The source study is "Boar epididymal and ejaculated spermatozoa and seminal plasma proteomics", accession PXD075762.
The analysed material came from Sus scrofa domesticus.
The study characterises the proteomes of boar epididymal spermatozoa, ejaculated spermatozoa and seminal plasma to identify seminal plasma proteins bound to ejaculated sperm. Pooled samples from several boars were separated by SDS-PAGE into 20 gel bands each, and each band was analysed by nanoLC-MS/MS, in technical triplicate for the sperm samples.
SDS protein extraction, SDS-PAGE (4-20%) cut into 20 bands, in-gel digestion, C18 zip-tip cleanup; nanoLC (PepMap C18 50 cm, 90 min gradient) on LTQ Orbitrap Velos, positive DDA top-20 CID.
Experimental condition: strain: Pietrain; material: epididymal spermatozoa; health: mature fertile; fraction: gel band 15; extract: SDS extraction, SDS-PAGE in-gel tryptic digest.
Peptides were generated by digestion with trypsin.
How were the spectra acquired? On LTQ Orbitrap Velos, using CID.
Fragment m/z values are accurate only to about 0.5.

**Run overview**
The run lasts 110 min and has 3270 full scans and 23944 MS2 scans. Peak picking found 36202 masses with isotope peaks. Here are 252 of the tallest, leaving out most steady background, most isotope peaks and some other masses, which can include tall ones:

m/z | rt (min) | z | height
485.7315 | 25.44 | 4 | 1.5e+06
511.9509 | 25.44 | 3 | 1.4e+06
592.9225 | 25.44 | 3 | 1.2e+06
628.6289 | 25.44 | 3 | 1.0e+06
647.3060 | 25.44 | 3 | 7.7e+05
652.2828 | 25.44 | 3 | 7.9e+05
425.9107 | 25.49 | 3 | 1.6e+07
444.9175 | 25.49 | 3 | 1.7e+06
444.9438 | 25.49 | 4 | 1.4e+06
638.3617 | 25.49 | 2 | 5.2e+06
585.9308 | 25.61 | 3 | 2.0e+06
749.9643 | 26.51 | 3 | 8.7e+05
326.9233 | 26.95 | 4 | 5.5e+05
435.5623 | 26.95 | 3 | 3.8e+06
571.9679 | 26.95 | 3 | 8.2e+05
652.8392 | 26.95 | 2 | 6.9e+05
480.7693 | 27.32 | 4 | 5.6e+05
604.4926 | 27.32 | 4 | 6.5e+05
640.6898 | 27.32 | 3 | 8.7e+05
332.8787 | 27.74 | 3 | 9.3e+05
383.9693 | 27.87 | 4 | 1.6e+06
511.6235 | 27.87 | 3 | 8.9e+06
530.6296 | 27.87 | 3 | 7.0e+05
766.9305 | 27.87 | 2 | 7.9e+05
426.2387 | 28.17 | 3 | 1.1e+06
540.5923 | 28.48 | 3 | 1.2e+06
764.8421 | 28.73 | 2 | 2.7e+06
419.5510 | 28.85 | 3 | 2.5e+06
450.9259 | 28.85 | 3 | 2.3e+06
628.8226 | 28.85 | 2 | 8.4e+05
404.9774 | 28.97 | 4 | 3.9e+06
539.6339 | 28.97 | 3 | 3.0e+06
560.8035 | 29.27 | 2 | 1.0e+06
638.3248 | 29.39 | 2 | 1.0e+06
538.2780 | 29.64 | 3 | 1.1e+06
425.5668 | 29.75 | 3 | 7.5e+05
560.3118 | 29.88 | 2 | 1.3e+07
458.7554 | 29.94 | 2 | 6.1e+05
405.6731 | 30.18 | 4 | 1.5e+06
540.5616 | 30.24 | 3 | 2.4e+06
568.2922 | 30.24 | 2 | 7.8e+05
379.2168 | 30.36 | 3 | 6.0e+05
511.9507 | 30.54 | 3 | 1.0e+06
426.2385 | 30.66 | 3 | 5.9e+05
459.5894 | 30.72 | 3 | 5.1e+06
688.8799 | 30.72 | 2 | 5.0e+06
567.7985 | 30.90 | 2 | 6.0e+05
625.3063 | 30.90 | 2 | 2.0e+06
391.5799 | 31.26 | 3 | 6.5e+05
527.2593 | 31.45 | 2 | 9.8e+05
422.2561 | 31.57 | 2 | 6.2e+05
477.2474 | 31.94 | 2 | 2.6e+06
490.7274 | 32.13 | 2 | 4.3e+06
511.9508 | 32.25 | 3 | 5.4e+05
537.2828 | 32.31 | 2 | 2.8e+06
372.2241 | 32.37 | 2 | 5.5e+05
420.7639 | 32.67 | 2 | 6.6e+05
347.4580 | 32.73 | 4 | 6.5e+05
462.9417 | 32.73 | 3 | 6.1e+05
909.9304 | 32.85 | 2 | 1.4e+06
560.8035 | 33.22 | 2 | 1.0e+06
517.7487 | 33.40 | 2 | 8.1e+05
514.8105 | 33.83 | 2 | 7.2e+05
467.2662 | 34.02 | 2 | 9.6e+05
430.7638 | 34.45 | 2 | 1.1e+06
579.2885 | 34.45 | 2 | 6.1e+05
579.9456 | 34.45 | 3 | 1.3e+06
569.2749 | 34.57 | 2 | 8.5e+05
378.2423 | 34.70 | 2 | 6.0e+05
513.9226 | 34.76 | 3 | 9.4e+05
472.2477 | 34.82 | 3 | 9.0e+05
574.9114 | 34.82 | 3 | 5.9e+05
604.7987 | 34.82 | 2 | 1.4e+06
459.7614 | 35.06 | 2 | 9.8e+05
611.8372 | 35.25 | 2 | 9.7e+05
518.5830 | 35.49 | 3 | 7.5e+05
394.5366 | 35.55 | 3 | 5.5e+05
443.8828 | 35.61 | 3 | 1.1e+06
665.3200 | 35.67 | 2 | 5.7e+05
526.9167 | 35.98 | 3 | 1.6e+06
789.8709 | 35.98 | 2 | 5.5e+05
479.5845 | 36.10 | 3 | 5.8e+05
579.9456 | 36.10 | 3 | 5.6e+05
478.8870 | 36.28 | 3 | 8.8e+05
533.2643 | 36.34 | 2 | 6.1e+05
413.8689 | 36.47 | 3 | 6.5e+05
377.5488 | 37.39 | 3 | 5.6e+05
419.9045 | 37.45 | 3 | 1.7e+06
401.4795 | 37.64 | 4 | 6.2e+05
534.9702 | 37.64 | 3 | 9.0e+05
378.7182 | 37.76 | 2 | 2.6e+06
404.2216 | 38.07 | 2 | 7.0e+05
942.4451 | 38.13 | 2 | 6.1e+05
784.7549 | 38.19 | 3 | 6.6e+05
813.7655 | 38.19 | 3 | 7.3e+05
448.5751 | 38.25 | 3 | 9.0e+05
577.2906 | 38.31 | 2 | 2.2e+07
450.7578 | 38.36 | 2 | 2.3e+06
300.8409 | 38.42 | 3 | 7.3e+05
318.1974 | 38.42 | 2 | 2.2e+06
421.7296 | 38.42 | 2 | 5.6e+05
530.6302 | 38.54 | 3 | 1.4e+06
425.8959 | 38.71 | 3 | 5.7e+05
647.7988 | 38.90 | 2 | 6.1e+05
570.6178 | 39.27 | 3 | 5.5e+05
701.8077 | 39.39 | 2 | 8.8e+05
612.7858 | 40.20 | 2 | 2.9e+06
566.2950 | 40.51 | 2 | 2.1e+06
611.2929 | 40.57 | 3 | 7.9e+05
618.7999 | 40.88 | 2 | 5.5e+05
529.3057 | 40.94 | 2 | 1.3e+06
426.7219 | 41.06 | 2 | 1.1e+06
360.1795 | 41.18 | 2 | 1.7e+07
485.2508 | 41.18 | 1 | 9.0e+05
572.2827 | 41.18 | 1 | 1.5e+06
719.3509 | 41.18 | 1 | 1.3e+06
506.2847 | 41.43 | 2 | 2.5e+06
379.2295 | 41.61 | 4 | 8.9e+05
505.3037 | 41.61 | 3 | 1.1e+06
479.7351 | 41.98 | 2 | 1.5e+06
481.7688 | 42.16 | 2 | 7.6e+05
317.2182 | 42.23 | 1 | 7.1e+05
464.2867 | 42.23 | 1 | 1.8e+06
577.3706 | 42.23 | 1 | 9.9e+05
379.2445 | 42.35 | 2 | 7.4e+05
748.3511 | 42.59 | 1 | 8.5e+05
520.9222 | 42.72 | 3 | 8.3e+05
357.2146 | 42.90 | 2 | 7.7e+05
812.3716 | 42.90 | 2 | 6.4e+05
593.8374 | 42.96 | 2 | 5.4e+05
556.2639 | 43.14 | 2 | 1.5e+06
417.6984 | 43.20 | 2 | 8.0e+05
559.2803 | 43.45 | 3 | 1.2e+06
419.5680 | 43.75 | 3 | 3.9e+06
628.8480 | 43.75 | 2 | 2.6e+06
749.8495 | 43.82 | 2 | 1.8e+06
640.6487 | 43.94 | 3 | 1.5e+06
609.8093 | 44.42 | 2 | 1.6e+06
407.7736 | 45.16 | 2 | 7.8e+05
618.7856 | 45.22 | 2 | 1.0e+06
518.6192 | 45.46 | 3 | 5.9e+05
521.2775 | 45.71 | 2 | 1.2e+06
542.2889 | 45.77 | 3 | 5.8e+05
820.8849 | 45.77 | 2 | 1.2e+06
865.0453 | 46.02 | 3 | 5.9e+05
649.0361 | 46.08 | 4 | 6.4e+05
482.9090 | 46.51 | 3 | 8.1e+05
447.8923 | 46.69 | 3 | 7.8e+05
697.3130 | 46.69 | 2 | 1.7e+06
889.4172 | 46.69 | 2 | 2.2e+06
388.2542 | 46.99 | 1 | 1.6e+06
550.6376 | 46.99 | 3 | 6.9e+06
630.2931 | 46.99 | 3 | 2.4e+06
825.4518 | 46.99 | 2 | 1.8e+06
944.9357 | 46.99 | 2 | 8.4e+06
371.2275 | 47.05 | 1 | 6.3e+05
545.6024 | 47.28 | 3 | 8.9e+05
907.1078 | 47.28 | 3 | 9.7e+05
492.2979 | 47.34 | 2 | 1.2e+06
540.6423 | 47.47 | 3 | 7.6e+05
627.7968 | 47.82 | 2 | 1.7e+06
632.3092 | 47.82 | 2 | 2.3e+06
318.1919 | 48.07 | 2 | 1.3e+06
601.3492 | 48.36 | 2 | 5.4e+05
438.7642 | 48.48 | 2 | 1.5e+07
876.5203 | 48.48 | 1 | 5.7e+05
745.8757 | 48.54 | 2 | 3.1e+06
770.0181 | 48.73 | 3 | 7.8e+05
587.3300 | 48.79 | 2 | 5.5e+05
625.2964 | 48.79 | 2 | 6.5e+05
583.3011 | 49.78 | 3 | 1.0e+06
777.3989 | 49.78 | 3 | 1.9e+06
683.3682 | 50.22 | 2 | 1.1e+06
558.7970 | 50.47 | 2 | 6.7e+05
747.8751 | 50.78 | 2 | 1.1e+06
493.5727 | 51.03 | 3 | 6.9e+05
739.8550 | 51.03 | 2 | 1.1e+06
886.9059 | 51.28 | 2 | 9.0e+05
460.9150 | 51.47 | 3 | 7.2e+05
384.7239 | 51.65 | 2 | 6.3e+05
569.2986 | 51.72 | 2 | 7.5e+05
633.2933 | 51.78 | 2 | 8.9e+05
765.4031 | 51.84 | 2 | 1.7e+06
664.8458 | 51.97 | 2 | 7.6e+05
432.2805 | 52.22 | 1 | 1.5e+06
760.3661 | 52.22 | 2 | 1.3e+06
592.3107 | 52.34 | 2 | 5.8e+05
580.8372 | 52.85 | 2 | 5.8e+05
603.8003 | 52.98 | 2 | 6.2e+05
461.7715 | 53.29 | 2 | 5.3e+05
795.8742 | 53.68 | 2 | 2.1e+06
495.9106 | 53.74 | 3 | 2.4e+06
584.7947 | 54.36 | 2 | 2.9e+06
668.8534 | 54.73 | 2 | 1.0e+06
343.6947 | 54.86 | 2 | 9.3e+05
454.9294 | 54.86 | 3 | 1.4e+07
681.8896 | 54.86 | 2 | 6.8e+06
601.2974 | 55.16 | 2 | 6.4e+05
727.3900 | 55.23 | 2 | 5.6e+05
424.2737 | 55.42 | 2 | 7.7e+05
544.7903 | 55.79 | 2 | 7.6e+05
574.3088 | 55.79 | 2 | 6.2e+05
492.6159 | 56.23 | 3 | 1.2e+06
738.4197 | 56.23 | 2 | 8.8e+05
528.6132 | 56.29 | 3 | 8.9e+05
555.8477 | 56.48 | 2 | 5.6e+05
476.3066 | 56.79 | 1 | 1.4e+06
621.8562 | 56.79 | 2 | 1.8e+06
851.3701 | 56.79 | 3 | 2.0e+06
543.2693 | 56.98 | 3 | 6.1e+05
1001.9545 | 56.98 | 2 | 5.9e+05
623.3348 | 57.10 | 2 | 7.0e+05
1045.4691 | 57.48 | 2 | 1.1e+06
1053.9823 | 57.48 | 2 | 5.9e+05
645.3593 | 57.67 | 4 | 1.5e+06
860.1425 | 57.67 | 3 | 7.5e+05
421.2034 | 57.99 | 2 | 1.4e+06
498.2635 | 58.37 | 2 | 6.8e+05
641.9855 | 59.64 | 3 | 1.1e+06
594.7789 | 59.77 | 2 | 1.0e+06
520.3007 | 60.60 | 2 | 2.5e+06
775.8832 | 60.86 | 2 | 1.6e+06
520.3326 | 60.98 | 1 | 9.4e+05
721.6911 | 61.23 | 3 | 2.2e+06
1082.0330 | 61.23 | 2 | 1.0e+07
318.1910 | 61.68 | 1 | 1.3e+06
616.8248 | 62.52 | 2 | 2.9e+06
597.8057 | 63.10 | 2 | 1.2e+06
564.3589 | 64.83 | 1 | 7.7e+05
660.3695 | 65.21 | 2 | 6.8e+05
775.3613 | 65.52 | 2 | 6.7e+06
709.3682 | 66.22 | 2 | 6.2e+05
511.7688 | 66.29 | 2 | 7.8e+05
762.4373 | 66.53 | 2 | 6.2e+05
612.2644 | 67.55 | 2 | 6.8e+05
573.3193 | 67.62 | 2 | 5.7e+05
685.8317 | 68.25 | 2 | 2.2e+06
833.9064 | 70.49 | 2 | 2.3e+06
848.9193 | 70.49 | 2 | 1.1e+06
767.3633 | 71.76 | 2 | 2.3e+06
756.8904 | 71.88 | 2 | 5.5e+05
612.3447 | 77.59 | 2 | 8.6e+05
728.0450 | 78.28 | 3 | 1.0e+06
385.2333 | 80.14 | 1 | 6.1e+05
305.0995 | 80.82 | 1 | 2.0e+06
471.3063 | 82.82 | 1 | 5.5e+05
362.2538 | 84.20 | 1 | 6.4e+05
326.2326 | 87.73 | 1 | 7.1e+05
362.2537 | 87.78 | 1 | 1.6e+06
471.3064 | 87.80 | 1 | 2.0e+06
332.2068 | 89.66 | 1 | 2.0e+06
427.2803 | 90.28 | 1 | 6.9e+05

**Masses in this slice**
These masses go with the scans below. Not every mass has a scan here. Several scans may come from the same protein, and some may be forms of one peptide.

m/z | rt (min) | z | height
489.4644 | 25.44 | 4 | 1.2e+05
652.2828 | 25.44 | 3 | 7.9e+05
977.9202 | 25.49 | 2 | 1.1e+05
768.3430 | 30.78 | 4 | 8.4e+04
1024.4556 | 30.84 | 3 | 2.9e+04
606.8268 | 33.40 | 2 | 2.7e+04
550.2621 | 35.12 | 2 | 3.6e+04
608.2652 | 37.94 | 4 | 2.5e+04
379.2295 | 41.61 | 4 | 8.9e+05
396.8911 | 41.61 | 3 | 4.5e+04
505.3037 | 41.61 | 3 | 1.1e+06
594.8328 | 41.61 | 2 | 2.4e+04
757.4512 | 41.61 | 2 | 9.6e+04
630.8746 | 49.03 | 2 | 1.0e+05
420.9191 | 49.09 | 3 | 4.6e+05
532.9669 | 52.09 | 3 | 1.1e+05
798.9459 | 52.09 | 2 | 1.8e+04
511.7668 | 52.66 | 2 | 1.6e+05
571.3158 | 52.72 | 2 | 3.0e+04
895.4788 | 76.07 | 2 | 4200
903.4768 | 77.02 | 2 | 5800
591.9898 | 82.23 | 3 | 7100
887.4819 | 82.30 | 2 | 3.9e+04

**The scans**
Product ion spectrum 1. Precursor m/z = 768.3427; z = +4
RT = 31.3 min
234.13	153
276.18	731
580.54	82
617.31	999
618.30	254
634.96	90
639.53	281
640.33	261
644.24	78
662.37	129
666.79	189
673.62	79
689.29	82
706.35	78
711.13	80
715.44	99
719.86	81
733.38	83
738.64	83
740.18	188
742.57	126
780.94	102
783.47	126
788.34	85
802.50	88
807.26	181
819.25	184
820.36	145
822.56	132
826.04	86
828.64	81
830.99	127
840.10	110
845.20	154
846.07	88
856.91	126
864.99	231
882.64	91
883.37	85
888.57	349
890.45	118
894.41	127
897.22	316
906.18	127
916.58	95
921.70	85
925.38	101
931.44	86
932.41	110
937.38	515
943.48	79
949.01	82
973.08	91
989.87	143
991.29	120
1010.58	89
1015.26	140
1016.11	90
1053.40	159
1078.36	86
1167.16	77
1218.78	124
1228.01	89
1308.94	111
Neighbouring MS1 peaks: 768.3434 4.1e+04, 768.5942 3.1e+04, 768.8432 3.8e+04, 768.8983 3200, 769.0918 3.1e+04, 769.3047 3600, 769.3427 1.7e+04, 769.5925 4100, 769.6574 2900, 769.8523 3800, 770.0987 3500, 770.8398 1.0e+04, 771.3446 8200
Marked peaks: none made
Proposed peptides: unidentified

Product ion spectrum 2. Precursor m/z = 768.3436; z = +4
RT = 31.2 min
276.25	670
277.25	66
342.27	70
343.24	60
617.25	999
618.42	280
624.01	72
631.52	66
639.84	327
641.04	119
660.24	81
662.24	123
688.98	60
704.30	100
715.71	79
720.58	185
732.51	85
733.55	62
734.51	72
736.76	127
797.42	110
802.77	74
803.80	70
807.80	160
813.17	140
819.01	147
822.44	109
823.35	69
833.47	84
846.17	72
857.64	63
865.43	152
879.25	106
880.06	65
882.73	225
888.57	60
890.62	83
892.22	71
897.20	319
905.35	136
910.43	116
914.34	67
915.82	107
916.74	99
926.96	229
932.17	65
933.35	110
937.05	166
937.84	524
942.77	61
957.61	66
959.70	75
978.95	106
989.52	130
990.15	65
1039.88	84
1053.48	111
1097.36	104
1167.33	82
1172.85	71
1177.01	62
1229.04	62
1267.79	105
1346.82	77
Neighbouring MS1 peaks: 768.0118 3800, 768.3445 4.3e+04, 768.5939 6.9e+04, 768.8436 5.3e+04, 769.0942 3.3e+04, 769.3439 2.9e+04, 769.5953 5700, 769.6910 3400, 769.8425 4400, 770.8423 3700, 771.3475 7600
Marked peaks: 617.25 is y5; 276.25 is y2; 639.84 is y11^2; 897.20 is b14^2; 618.42 is y5 M+1; 819.01 is b20^3; 1053.48 is y9; 1267.79 is y21^2; 732.51 is y6; 833.47 is y7; 890.62 is y8; 1167.33 is y19^2
Proposed peptides: {"NFM[Oxidation]QNSLHKEIHC[Carbamidomethyl]HPQYGTDPEDTR": "secure, 98%"}
From: Polycystin family receptor for egg jelly (A0A8D0Z542)

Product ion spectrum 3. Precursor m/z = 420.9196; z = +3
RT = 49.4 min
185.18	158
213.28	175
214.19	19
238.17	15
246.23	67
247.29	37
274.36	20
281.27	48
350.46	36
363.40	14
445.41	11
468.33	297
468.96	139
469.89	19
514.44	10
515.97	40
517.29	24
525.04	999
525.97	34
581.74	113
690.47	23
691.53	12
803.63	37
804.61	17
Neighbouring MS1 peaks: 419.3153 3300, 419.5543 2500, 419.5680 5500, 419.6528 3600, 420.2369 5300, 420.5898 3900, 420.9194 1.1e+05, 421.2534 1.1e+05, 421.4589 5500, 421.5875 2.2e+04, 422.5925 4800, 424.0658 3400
Marked peaks: 525.04 is y9^2; 468.33 is y8^2; 213.28 is b2; 185.18 is a2; 581.74 is y10^2; 246.23 is y2; 515.97 is y9-H2O^2; 350.46 is y9^3
Proposed peptides: {"VLLPLLHNDAR": "secure, 99%"}
From: Polycystin family receptor for egg jelly (A0A8D0Z542)

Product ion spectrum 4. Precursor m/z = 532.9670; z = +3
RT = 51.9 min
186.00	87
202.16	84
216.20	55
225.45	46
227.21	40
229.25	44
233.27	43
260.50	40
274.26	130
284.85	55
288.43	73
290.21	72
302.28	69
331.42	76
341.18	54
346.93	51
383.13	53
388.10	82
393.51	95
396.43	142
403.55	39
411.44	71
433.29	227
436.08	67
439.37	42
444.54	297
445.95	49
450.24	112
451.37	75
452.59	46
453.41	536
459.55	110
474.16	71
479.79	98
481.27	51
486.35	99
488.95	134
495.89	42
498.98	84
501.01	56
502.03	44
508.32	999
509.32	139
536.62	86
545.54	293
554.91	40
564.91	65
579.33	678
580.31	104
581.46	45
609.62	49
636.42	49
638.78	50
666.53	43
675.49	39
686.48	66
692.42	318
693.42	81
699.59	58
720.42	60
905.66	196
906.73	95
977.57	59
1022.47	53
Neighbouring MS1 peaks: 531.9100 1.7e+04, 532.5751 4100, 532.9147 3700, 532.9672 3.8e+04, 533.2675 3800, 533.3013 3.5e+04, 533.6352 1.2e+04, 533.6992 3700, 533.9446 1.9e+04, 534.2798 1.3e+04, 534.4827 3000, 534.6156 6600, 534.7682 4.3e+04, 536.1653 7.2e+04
Marked peaks: 508.32 is y4; 579.33 is y5; 453.41 is b8^2; 692.42 is y6; 444.54 is b8-H2O^2; 545.54 is b10^2; 433.29 is y3-H2O; 905.66 is b8; 509.32 is y4 M+1; 580.31 is y5 M+1; 906.73 is b8 M+1; 693.42 is y6 M+1; 403.55 is y7^2
Proposed peptides: {"TPHQSQLLIAGYLR": "secure, 99%"}
From: NTR domain-containing protein (LOC110261265, A0A8D1C775)

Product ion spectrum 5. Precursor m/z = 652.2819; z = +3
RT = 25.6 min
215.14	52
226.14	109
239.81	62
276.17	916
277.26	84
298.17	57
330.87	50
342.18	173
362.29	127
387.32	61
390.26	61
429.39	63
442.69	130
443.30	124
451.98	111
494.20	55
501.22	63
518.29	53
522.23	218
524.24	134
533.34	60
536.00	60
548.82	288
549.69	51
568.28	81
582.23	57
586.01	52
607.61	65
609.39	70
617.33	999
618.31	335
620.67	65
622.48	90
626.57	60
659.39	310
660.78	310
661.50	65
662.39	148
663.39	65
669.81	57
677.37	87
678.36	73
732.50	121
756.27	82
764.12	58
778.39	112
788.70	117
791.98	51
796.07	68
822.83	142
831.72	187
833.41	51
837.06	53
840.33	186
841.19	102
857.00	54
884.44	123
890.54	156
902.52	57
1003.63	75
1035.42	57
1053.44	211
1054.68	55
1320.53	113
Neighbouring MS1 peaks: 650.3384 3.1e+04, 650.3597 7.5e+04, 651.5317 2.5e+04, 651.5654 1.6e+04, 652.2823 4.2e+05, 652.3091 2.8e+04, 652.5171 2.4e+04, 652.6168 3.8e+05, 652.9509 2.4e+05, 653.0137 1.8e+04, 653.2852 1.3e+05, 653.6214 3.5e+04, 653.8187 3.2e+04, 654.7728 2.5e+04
Compared with scan 2, this peptide measures about 1115.52 Da lighter. Shared peaks include scan 2's y2, y5, y6, y7, y8 and y9.
Marked peaks: 617.33 is y5; 276.17 is y2; 618.31 is y5 M+1; 660.78 is b11-H2O^2; 659.39 is b5-H2O; 522.23 is b4-H2O; 1053.44 is y9; 840.33 is b14^2; 890.54 is y8; 524.24 is b8-H2O^2; 362.29 is b3-H2O; 884.44 is b7-H2O; 732.50 is y6; 788.70 is y13^2; 1320.53 is b11-H2O; 451.98 is b7^2; 226.14 is b2-NH3; 677.37 is b5; 756.27 is b6-H2O; 533.34 is b8^2; 902.52 is b7; 669.81 is b11^2; 857.00 is y14^2; 518.29 is y9-H2O^2; 215.14 is a2; 833.41 is y7
Proposed peptides: {"EIHC[Carbamidomethyl]HPQYGTDPEDTR": "secure, 99%"}
From: Polycystin family receptor for egg jelly (A0A8D0Z542)

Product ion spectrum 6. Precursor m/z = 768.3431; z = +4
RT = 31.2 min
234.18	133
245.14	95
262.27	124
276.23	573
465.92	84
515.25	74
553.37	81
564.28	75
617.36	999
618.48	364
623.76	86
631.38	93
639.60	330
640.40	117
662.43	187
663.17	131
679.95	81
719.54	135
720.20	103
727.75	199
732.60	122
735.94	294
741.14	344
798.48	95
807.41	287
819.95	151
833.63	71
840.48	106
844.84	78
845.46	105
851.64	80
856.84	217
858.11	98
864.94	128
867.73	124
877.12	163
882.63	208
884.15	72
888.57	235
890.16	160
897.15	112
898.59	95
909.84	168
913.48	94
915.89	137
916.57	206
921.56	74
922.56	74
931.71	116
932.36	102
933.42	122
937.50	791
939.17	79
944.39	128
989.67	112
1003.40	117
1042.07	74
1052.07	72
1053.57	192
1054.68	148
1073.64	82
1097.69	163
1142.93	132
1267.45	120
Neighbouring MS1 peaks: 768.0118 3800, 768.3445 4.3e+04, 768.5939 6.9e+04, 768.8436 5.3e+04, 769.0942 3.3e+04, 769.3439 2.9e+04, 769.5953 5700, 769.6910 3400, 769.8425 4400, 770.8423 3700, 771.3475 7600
Same precursor as scan 2 and at about the same time. Shared peaks include that scan's b14^2, y2, y5, y6 and y9.
Marked peaks: 617.36 is y5; 937.50 is y23^3; 276.23 is y2; 618.48 is y5 M+1; 741.14 is y18^3; 856.84 is y14^2; 1053.57 is y9; 1054.68 is y9 M+1; 234.18 is a2; 262.27 is b2; 732.60 is y6; 897.15 is b14^2; 245.14 is b2-NH3; 913.48 is y15^2; 679.95 is b11^2; 1042.07 is y17^2
Proposed peptides: {"NFM[Oxidation]QNSLHKEIHC[Carbamidomethyl]HPQYGTDPEDTR": "secure, 99%"}
From: Polycystin family receptor for egg jelly (A0A8D0Z542)

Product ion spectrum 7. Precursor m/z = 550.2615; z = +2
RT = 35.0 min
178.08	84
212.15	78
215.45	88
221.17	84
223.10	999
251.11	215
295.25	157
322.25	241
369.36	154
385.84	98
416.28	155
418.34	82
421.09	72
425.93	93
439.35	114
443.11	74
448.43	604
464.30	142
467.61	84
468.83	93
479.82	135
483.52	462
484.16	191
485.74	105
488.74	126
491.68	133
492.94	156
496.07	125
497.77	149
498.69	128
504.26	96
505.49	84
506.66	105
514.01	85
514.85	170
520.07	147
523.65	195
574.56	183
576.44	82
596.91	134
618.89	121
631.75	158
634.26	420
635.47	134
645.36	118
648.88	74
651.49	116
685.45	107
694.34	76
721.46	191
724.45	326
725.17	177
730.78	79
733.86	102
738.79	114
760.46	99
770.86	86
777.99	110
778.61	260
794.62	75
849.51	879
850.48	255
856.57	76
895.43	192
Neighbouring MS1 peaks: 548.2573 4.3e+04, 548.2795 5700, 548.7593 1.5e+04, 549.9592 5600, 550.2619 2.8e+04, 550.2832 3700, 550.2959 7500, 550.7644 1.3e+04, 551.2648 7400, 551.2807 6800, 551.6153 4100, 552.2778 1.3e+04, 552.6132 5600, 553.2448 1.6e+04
Marked peaks: 223.10 is a2; 849.51 is y8; 448.43 is y4; 634.26 is y5; 778.61 is y7; 850.48 is y8 M+1; 322.25 is b3; 251.11 is b2; 895.43 is b8; 721.46 is y6; 760.46 is y7-H2O
Proposed peptides: {"SYAGSWSRVS": "secure, 99%"}
From: Polycystin family receptor for egg jelly (A0A8D0Z542)

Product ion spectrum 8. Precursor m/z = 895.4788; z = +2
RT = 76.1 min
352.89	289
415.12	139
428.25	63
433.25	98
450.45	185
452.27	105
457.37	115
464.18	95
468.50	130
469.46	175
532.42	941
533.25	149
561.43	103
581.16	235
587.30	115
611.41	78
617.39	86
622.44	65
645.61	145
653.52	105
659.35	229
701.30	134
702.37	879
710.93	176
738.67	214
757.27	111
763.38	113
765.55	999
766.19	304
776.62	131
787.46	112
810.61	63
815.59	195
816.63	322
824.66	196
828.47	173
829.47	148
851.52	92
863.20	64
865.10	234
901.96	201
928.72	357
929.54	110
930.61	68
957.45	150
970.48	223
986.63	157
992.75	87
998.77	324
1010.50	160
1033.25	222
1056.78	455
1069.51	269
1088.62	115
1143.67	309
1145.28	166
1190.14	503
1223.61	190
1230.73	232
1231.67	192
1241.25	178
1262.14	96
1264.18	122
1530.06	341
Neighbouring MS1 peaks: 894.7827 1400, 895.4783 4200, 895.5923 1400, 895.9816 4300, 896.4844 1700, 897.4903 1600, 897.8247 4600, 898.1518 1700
Marked peaks: 765.55 is y14^2; 532.42 is y4; 702.37 is y6; 1056.78 is y9; 928.72 is y8; 1530.06 is y14; 1143.67 is y10; 1230.73 is y11; 815.59 is y7; 1231.67 is y11 M+1; 957.45 is b9-H2O; 533.25 is y4 M+1; 645.61 is y5; 1088.62 is b10; 929.54 is y8 M+1
Proposed peptides: {"FLPDSSSQILGLPLM[Oxidation]R": "secure, 99%"}
From: Polycystin family receptor for egg jelly (A0A8D0Z542)

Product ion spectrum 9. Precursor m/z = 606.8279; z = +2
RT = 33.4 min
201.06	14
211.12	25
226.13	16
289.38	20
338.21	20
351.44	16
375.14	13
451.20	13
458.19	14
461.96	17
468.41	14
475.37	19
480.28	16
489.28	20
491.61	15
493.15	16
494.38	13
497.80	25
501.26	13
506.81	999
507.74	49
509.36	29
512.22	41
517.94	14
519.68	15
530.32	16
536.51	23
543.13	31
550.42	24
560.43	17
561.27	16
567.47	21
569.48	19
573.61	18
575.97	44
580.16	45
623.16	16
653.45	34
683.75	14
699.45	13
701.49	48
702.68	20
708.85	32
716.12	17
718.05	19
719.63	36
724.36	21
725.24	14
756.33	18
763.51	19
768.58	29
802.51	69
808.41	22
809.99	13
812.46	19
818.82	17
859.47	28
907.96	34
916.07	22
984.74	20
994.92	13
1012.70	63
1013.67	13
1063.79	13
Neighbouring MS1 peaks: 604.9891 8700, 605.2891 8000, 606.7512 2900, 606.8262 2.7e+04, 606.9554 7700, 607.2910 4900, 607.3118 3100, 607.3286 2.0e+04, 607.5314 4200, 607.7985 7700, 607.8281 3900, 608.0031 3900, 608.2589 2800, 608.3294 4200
Marked peaks: 506.81 is y9^2; 802.51 is y7; 1012.70 is y9; 701.49 is y6; 512.22 is b5; 724.36 is b7; 489.28 is y4; 702.68 is y6 M+1; 1013.67 is y9 M+1
Proposed peptides: {"TVPITPDNVEK": "probable, 85%"}
From: Kelch-like protein 10 (KLHL10, A0A8D1XKD0)

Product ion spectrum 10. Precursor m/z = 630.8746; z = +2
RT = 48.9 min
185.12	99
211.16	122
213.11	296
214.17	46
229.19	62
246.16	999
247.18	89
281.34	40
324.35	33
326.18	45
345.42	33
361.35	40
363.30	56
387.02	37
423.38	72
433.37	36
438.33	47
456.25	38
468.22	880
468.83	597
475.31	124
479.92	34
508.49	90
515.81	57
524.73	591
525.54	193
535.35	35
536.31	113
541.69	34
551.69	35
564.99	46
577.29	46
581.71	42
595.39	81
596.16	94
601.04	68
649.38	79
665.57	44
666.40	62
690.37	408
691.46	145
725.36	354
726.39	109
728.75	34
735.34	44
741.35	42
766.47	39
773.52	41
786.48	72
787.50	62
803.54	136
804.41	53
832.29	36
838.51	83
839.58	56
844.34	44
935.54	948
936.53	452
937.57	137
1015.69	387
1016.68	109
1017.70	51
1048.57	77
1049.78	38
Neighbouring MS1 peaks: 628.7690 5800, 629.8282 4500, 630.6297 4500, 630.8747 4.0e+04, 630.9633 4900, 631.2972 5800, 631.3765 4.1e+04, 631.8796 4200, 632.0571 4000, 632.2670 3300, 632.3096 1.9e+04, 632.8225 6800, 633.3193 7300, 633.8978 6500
Same neutral mass as scan 3, at another charge and at about the same time. Shared peaks include scan 3's b2, y2, y8^2 and y9^2.
Marked peaks: 246.16 is y2; 935.54 is y8; 468.22 is y8^2; 524.73 is y9^2; 936.53 is y8 M+1; 1015.69 is b9; 725.36 is y6; 213.11 is b2; 475.31 is y4; 536.31 is b5; 726.39 is y6 M+1; 1016.68 is b9 M+1; 185.12 is a2; 508.49 is b9^2 or a5; 838.51 is y7; 595.39 is y5-NH3; 649.38 is b6; 1048.57 is y9; 423.38 is b4; 786.48 is b7; 229.19 is y2-NH3; 839.58 is y7 M+1; 363.30 is y6^2; 326.18 is b3; 361.35 is y3
Proposed peptides: {"VLLPLLHNDAR": "secure, 99%"}
From: Polycystin family receptor for egg jelly (A0A8D0Z542)

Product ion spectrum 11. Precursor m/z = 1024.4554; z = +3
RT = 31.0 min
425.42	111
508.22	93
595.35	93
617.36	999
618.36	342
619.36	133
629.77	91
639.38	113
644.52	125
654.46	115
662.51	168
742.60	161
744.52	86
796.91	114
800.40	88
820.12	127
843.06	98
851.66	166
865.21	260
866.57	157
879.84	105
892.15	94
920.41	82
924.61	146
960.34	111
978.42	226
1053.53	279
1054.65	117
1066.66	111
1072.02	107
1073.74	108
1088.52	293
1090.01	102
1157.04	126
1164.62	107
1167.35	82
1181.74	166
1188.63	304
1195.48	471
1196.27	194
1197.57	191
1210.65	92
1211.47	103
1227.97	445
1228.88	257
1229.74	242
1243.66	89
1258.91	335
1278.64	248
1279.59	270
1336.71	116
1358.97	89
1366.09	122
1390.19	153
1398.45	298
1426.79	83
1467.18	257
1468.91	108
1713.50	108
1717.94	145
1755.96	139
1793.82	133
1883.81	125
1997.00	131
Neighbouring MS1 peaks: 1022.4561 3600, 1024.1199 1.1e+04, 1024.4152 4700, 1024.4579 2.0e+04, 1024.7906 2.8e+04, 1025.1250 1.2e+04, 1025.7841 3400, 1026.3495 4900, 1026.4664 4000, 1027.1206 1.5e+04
Marked peaks: 617.36 is y5; 1227.97 is b20^2; 618.36 is y5 M+1; 1258.91 is y21-H2O^2; 1398.45 is b23^2; 1053.53 is y9; 1278.64 is y11; 978.42 is y16^2; 1054.65 is y9 M+1; 1164.62 is y10-NH3; 1210.65 is y20^2; 1167.35 is y19^2
Proposed peptides: {"NFM[Oxidation]QNSLHKEIHC[Carbamidomethyl]HPQYGTDPEDTR selected as M+1": "uncertain, 50%", "N[Deamidated]FM[Oxidation]QNSLHKEIHC[Carbamidomethyl]HPQYGTDPEDTR": "outside chance, 15%", "NFM[Oxidation]QN[Deamidated]SLHKEIHC[Carbamidomethyl]HPQYGTDPEDTR": "outside chance, 15%"}
Deamidation and a 13C precursor both add about 1 Da.
From: Polycystin family receptor for egg jelly (A0A8D0Z542), if the peptide is right

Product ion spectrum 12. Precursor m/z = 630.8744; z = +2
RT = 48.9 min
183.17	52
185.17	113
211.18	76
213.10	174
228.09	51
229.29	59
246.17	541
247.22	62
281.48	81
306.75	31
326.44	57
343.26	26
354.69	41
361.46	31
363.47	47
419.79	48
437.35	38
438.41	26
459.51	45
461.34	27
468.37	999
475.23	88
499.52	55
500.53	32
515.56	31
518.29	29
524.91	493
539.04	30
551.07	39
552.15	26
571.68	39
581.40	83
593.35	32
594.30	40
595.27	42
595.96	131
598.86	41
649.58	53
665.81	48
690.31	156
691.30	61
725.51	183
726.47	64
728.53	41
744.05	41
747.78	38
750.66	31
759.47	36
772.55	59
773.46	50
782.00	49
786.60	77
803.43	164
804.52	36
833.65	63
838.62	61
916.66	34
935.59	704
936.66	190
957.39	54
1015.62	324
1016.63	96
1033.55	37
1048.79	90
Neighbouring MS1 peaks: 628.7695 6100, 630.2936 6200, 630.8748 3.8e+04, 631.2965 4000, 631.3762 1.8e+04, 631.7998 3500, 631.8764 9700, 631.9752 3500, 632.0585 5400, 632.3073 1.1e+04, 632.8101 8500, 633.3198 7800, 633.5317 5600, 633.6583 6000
Same precursor as scan 10 and at about the same time. Shared peaks include scan 10's y2, y4, y6, y7, y8, y8^2, y9 and y9^2.
Marked peaks: 468.37 is y8^2; 935.59 is y8; 246.17 is y2; 524.91 is y9^2; 1015.62 is b9; 936.66 is y8 M+1; 725.51 is y6; 213.10 is b2; 185.17 is a2; 1016.63 is b9 M+1; 1048.79 is y9; 475.23 is y4; 581.40 is y10^2; 786.60 is b7; 726.47 is y6 M+1; 838.62 is y7; 229.29 is y2-NH3; 326.44 is b3; 649.58 is b6; 595.27 is y5-NH3; 594.30 is y5-H2O; 343.26 is y3-H2O
Proposed peptides: {"VLLPLLHNDAR": "secure, 99%"}
From: Polycystin family receptor for egg jelly (A0A8D0Z542)

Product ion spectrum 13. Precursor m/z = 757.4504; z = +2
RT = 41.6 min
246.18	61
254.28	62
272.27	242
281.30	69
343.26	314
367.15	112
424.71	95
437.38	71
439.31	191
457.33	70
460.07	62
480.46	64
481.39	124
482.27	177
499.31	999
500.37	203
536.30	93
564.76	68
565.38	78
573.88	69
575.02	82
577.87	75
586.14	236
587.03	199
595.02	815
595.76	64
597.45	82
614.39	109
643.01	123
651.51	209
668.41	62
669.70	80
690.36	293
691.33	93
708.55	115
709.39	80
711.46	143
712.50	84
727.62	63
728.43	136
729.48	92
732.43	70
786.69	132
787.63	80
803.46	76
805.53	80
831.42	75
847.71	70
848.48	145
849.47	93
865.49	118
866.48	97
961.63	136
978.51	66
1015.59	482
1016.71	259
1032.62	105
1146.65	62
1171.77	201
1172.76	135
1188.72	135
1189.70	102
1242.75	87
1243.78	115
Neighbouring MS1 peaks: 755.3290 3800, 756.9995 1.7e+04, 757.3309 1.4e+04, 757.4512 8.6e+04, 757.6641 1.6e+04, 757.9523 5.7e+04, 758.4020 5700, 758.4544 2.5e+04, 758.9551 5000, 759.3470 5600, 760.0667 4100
Against scan 3, the neutral mass is about 253.15 Da heavier. Moved by the same mass, divided by the ion's charge: that scan's y2 to 499.31 (y4 here), y8^2 to 595.02 (y10^2 here), y9^2 to 651.51 (y11^2 here).
Marked peaks: 499.31 is y4; 595.02 is y10^2; 1015.59 is b9; 1016.71 is b9 M+1; 272.27 is y2; 651.51 is y11^2; 500.37 is y4 M+1; 1171.77 is y10-NH3; 482.27 is y4-NH3; 848.48 is y7-NH3; 711.46 is y6-NH3; 728.43 is y6; 961.63 is y8-NH3; 1188.72 is y10; 1172.76 is y10-NH3 M+1; 786.69 is b7; 481.39 is y4-H2O; 865.49 is y7; 614.39 is y5; 1189.70 is y10 M+1; 849.47 is y7-NH3 M+1; 536.30 is b5; 1242.75 is b11; 712.50 is y6-NH3 M+1; 597.45 is y5-NH3; 787.63 is b7 M+1; 978.51 is y8; 254.28 is y2-H2O
Proposed peptides: {"VLLPLLHNDARPR": "secure, 99%"}
From: Polycystin family receptor for egg jelly (A0A8D0Z542)

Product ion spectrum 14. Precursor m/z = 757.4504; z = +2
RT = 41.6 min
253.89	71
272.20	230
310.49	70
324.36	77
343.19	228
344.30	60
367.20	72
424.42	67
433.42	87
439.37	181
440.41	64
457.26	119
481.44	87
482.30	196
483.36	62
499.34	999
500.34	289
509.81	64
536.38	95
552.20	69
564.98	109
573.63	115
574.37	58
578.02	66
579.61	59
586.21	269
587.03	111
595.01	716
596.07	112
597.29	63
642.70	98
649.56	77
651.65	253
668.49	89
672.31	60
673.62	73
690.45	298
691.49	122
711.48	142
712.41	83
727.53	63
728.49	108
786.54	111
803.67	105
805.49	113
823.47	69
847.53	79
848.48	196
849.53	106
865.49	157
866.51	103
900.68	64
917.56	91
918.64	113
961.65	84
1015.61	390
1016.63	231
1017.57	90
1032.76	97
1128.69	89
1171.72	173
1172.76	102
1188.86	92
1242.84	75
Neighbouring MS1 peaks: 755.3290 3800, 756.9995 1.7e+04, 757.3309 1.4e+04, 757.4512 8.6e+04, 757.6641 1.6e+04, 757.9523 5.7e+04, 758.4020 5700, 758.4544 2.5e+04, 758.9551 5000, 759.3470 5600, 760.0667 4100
Same precursor as scan 13 and at about the same time. The peaks in common include scan 13's b9, b11, y2, y4, y6, y7, y10^2 and y11^2.
Marked peaks: 499.34 is y4; 595.01 is y10^2; 1015.61 is b9; 500.34 is y4 M+1; 651.65 is y11^2; 1016.63 is b9 M+1; 272.20 is y2; 848.48 is y7-NH3; 482.30 is y4-NH3; 865.49 is y7; 786.54 is b7; 728.49 is y6; 849.53 is y7-NH3 M+1; 866.51 is y7 M+1; 536.38 is b5; 433.42 is y7^2; 847.53 is y7-H2O; 649.56 is b6; 1242.84 is b11; 424.42 is y7-H2O^2; 900.68 is b8; 483.36 is y4-NH3 M+1
Proposed peptides: {"VLLPLLHNDARPR": "secure, 99%"}
From: Polycystin family receptor for egg jelly (A0A8D0Z542)

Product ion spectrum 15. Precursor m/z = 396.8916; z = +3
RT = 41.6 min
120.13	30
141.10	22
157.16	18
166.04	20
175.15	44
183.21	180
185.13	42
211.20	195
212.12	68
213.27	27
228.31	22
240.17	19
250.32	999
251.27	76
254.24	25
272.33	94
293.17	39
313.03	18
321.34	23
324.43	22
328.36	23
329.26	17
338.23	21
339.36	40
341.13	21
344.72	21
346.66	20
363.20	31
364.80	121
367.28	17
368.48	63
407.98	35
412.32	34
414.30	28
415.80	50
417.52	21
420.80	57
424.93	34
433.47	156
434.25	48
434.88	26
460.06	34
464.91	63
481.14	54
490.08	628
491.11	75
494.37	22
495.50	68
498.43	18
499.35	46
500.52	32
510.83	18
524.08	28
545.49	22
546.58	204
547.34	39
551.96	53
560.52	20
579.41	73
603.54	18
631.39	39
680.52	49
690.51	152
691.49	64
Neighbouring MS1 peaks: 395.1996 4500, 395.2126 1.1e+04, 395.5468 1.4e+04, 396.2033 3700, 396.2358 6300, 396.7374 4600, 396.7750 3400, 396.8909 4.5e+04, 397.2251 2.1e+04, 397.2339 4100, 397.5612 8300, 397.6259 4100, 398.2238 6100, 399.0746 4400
Against scan 13, this peptide measures about 325.23 Da lighter. The two peak together, so the shorter may have broken off the longer in the ion source. Shared peaks include scan 13's y2 and y4. Moved by the same mass: scan 13's b5 to 211.20 (b2 here), b9 to 690.51 (b6 here).
Marked peaks: 250.32 is y4^2; 490.08 is y8^2; 546.58 is y9^2; 211.20 is b2; 183.21 is a2; 433.47 is y7^2; 690.51 is b6; 364.80 is y6^2 or y9^3; 272.33 is y2; 691.49 is b6 M+1; 499.35 is y4; 175.15 is y1; 254.24 is y2-H2O
Proposed peptides: {"PLLHNDARPR": "secure, 99%"}
From: Polycystin family receptor for egg jelly (A0A8D0Z542)

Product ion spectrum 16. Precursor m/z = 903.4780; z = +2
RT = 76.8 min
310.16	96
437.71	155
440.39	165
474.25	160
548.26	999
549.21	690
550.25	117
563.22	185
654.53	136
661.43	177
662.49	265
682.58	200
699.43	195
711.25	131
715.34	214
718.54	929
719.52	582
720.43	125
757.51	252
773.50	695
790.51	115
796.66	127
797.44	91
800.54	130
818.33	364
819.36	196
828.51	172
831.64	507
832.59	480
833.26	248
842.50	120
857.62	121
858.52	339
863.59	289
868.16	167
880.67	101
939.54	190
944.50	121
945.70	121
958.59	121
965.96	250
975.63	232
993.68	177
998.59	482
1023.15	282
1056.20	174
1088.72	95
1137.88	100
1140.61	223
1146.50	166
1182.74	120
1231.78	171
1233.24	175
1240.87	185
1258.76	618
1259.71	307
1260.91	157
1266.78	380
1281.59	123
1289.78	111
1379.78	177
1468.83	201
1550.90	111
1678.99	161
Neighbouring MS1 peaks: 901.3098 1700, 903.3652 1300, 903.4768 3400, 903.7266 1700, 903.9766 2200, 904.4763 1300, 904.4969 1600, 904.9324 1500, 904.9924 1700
Marked peaks: 548.26 is y4; 718.54 is y6; 773.50 is y14^2; 1258.76 is b12; 831.64 is y7; 1259.71 is b12 M+1; 975.63 is b9; 1468.83 is b14; 1240.87 is b12-H2O; 661.43 is y5; 958.59 is b9-NH3; 944.50 is y8; 1088.72 is b10
Proposed peptides: {"FLPDSSSQILGLPLM[Dioxidation]R": "uncertain, 40%"}
From: Polycystin family receptor for egg jelly (A0A8D0Z542), if the peptide is right

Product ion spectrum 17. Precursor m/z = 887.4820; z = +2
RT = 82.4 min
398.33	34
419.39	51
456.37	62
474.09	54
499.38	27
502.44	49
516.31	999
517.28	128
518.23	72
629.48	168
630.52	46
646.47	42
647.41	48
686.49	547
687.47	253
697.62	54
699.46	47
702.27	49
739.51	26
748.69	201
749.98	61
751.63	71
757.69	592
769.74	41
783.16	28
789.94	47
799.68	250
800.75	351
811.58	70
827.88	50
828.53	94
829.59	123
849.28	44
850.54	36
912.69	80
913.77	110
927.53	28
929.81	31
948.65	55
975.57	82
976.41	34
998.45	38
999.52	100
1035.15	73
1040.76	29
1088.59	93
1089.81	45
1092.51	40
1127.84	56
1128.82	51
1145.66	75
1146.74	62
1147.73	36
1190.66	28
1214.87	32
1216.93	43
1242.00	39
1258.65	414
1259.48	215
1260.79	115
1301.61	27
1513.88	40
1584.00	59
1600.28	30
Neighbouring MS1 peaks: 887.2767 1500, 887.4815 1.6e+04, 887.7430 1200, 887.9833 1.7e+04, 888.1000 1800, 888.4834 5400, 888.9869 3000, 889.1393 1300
Against scan 8, this peptide measures about 15.99 Da lighter. Recurring here: that scan's b10. Moved by the same mass: that scan's y4 to 516.31, y5 to 629.48, y6 to 686.49, y7 to 799.68, y8 to 912.69.
Marked peaks: 516.31 is y4; 757.69 is y14^2; 686.49 is y6; 1258.65 is b12; 687.47 is y6 M+1; 799.68 is y7; 1259.48 is b12 M+1; 748.69 is y14-H2O^2; 629.48 is y5; 517.28 is y4 M+1; 1088.59 is b10; 975.57 is b9; 912.69 is y8; 1145.66 is b11; 1146.74 is b11 M+1; 1127.84 is y10; 419.39 is y3; 647.41 is b6; 630.52 is y5 M+1; 1513.88 is y14; 976.41 is b9 M+1; 1214.87 is y11; 1040.76 is y9; 499.38 is y4-NH3
Proposed peptides: {"FLPDSSSQILGLPLMR": "secure, 99%"}
From: Polycystin family receptor for egg jelly (A0A8D0Z542)

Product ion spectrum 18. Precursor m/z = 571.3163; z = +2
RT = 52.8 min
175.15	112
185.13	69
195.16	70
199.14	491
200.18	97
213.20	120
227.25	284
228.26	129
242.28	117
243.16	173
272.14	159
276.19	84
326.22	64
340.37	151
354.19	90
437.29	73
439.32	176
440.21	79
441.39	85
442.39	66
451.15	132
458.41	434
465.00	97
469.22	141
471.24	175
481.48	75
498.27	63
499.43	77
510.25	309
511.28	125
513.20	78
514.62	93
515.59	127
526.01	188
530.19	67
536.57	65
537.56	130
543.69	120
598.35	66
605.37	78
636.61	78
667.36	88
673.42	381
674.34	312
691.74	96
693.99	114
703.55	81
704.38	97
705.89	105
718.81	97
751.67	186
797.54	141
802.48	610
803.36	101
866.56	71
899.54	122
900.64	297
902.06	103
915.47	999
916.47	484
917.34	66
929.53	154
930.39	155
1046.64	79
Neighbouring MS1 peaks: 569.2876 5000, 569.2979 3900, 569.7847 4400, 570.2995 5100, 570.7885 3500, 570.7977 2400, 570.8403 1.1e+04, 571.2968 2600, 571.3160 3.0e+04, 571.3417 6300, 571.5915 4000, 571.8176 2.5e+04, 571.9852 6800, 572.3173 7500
Marked peaks: 915.47 is y7; 802.48 is y6; 199.14 is a2; 916.47 is y7 M+1; 458.41 is y7^2; 673.42 is y5; 510.25 is y4; 227.25 is b2; 439.32 is y3; 340.37 is b3; 511.28 is y4 M+1; 175.15 is y1; 803.36 is y6 M+1; 441.39 is a4; 276.19 is y2; 703.55 is b6; 866.56 is b7
Proposed peptides: {"LIIEYAYTR": "secure, 99%"}
From: Kelch-like protein 10 (KLHL10, A0A8D1XKD0)

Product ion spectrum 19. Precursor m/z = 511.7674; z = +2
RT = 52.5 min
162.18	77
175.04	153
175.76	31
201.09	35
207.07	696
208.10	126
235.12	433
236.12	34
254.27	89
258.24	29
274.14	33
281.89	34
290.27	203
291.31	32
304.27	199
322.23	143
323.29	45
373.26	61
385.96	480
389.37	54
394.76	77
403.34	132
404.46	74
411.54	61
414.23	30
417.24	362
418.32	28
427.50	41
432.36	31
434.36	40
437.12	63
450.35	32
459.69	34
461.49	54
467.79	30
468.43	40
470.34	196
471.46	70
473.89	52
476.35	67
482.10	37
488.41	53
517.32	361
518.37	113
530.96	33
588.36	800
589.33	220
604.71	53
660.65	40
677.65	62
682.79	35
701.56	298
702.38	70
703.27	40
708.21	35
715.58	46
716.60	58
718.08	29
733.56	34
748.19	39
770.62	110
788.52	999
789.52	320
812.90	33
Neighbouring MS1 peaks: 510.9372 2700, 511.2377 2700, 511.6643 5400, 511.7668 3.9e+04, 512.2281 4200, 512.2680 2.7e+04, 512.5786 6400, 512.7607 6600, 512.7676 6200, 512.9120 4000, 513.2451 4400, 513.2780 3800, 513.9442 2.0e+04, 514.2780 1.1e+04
Marked peaks: 788.52 is y7; 588.36 is y5; 207.07 is a2; 385.96 is y7-H2O^2; 235.12 is b2; 417.24 is b4-H2O; 517.32 is y4; 789.52 is y7 M+1; 701.56 is y6; 589.33 is y5 M+1; 290.27 is y2; 304.27 is b3-H2O; 175.04 is y1; 322.23 is b3; 403.34 is y3; 518.37 is y4 M+1; 702.38 is y6 M+1; 488.41 is b5-H2O; 733.56 is b7; 418.32 is b4-H2O M+1
Proposed peptides: {"SFSLANLDR": "secure, 99%"}
From: Polycystin family receptor for egg jelly (A0A8D0Z542)

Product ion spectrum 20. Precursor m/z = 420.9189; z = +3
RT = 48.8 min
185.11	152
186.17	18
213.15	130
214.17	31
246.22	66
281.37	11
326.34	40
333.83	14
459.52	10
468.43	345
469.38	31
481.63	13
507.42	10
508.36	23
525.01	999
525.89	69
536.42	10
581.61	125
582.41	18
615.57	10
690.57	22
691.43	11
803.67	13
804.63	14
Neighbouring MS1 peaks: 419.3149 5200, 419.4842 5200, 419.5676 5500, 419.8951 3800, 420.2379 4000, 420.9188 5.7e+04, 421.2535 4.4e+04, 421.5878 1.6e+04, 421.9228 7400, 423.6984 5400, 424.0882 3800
Same neutral mass as scan 10, at another charge and at about the same time. Recurring here: that scan's b2, b3, b5, y2, y8^2 and y9^2.
Marked peaks: 525.01 is y9^2; 468.43 is y8^2; 185.11 is a2; 213.15 is b2; 581.61 is y10^2; 246.22 is y2; 326.34 is b3; 508.36 is b9^2; 536.42 is b5
Proposed peptides: {"VLLPLLHNDAR": "secure, 99%"}
From: Polycystin family receptor for egg jelly (A0A8D0Z542)

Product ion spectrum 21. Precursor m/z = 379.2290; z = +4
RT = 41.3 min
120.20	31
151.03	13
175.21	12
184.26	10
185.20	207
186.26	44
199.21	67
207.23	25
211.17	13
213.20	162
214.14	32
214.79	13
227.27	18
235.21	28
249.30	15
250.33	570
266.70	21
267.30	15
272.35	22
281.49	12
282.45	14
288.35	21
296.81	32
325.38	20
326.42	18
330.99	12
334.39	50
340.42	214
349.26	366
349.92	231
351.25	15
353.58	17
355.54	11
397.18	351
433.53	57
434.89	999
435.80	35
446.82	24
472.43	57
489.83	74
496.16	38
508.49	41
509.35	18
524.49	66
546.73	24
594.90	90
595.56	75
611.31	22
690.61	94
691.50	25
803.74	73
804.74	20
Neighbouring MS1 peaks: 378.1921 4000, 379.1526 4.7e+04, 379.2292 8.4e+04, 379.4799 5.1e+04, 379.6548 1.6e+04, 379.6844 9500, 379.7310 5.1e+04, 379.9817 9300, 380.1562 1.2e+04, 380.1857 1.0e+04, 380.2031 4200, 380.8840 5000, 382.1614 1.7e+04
Relative to scan 3, this peptide measures about 253.15 Da heavier. The peaks in common include scan 3's b2. Shifted by that mass, divided by the ion's charge: that scan's y8^2 to 594.90 (y10^2 here), y9^3 to 434.89 (y11^3 here).
Marked peaks: 434.89 is y11^3; 250.33 is y4^2; 397.18 is y10^3; 185.20 is a2; 213.20 is b2; 594.90 is y10^2; 489.83 is y8^2; 272.35 is y2; 325.38 is b6^2
Proposed peptides: {"VLLPLLHNDARPR": "secure, 99%"}
From: Polycystin family receptor for egg jelly (A0A8D0Z542)

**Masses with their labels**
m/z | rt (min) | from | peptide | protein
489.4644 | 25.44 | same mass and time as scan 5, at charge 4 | EIHC[Carbamidomethyl]HPQYGTDPEDTR | Polycystin family receptor for egg jelly (A0A8D0Z542)
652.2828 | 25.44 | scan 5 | EIHC[Carbamidomethyl]HPQYGTDPEDTR | Polycystin family receptor for egg jelly (A0A8D0Z542)
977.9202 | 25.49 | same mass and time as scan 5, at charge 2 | EIHC[Carbamidomethyl]HPQYGTDPEDTR | Polycystin family receptor for egg jelly (A0A8D0Z542)
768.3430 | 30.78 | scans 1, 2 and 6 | NFM[Oxidation]QNSLHKEIHC[Carbamidomethyl]HPQYGTDPEDTR | Polycystin family receptor for egg jelly (A0A8D0Z542)
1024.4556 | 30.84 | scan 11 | NFM[Oxidation]QNSLHKEIHC[Carbamidomethyl]HPQYGTDPEDTR selected as M+1 (uncertain) | Polycystin family receptor for egg jelly (A0A8D0Z542), if the peptide is right
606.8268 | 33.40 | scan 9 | TVPITPDNVEK | KLHL10
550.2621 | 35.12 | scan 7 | SYAGSWSRVS | Polycystin family receptor for egg jelly (A0A8D0Z542)
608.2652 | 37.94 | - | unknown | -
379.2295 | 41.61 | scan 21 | VLLPLLHNDARPR | Polycystin family receptor for egg jelly (A0A8D0Z542)
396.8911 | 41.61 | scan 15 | PLLHNDARPR | Polycystin family receptor for egg jelly (A0A8D0Z542)
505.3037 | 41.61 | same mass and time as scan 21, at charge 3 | VLLPLLHNDARPR | Polycystin family receptor for egg jelly (A0A8D0Z542)
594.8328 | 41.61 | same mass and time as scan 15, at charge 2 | PLLHNDARPR | Polycystin family receptor for egg jelly (A0A8D0Z542)
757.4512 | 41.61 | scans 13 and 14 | VLLPLLHNDARPR | Polycystin family receptor for egg jelly (A0A8D0Z542)
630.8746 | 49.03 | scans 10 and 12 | VLLPLLHNDAR | Polycystin family receptor for egg jelly (A0A8D0Z542)
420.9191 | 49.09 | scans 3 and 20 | VLLPLLHNDAR | Polycystin family receptor for egg jelly (A0A8D0Z542)
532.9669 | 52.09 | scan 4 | TPHQSQLLIAGYLR | NTR domain-containing protein (A0A8D1C775)
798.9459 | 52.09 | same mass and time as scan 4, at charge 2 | TPHQSQLLIAGYLR | NTR domain-containing protein (A0A8D1C775)
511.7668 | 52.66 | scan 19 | SFSLANLDR | Polycystin family receptor for egg jelly (A0A8D0Z542)
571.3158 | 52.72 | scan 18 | LIIEYAYTR | KLHL10
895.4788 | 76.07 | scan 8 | FLPDSSSQILGLPLM[Oxidation]R | Polycystin family receptor for egg jelly (A0A8D0Z542)
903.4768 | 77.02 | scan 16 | FLPDSSSQILGLPLM[Dioxidation]R (only a guess) | Polycystin family receptor for egg jelly (A0A8D0Z542), if the peptide is right
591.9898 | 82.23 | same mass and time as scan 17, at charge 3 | FLPDSSSQILGLPLMR | Polycystin family receptor for egg jelly (A0A8D0Z542)
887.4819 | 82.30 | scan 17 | FLPDSSSQILGLPLMR | Polycystin family receptor for egg jelly (A0A8D0Z542)

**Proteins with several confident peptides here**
- Scans 2, 3, 5, 6, 7, 8, 10, 12, 13, 14, 15, 17, 19, 20 and 21: 8 peptides of Polycystin family receptor for egg jelly (A0A8D0Z542). These scans cover residues 1770-1798, 1814-1848 and 1954-1962 of its 2256 residues. Scans 11 and 16 may belong here too.
- Scans 9 and 18: 2 peptides of Kelch-like protein 10 (KLHL10, A0A8D1XKD0). These scans cover residues 92-111 of its 608 residues.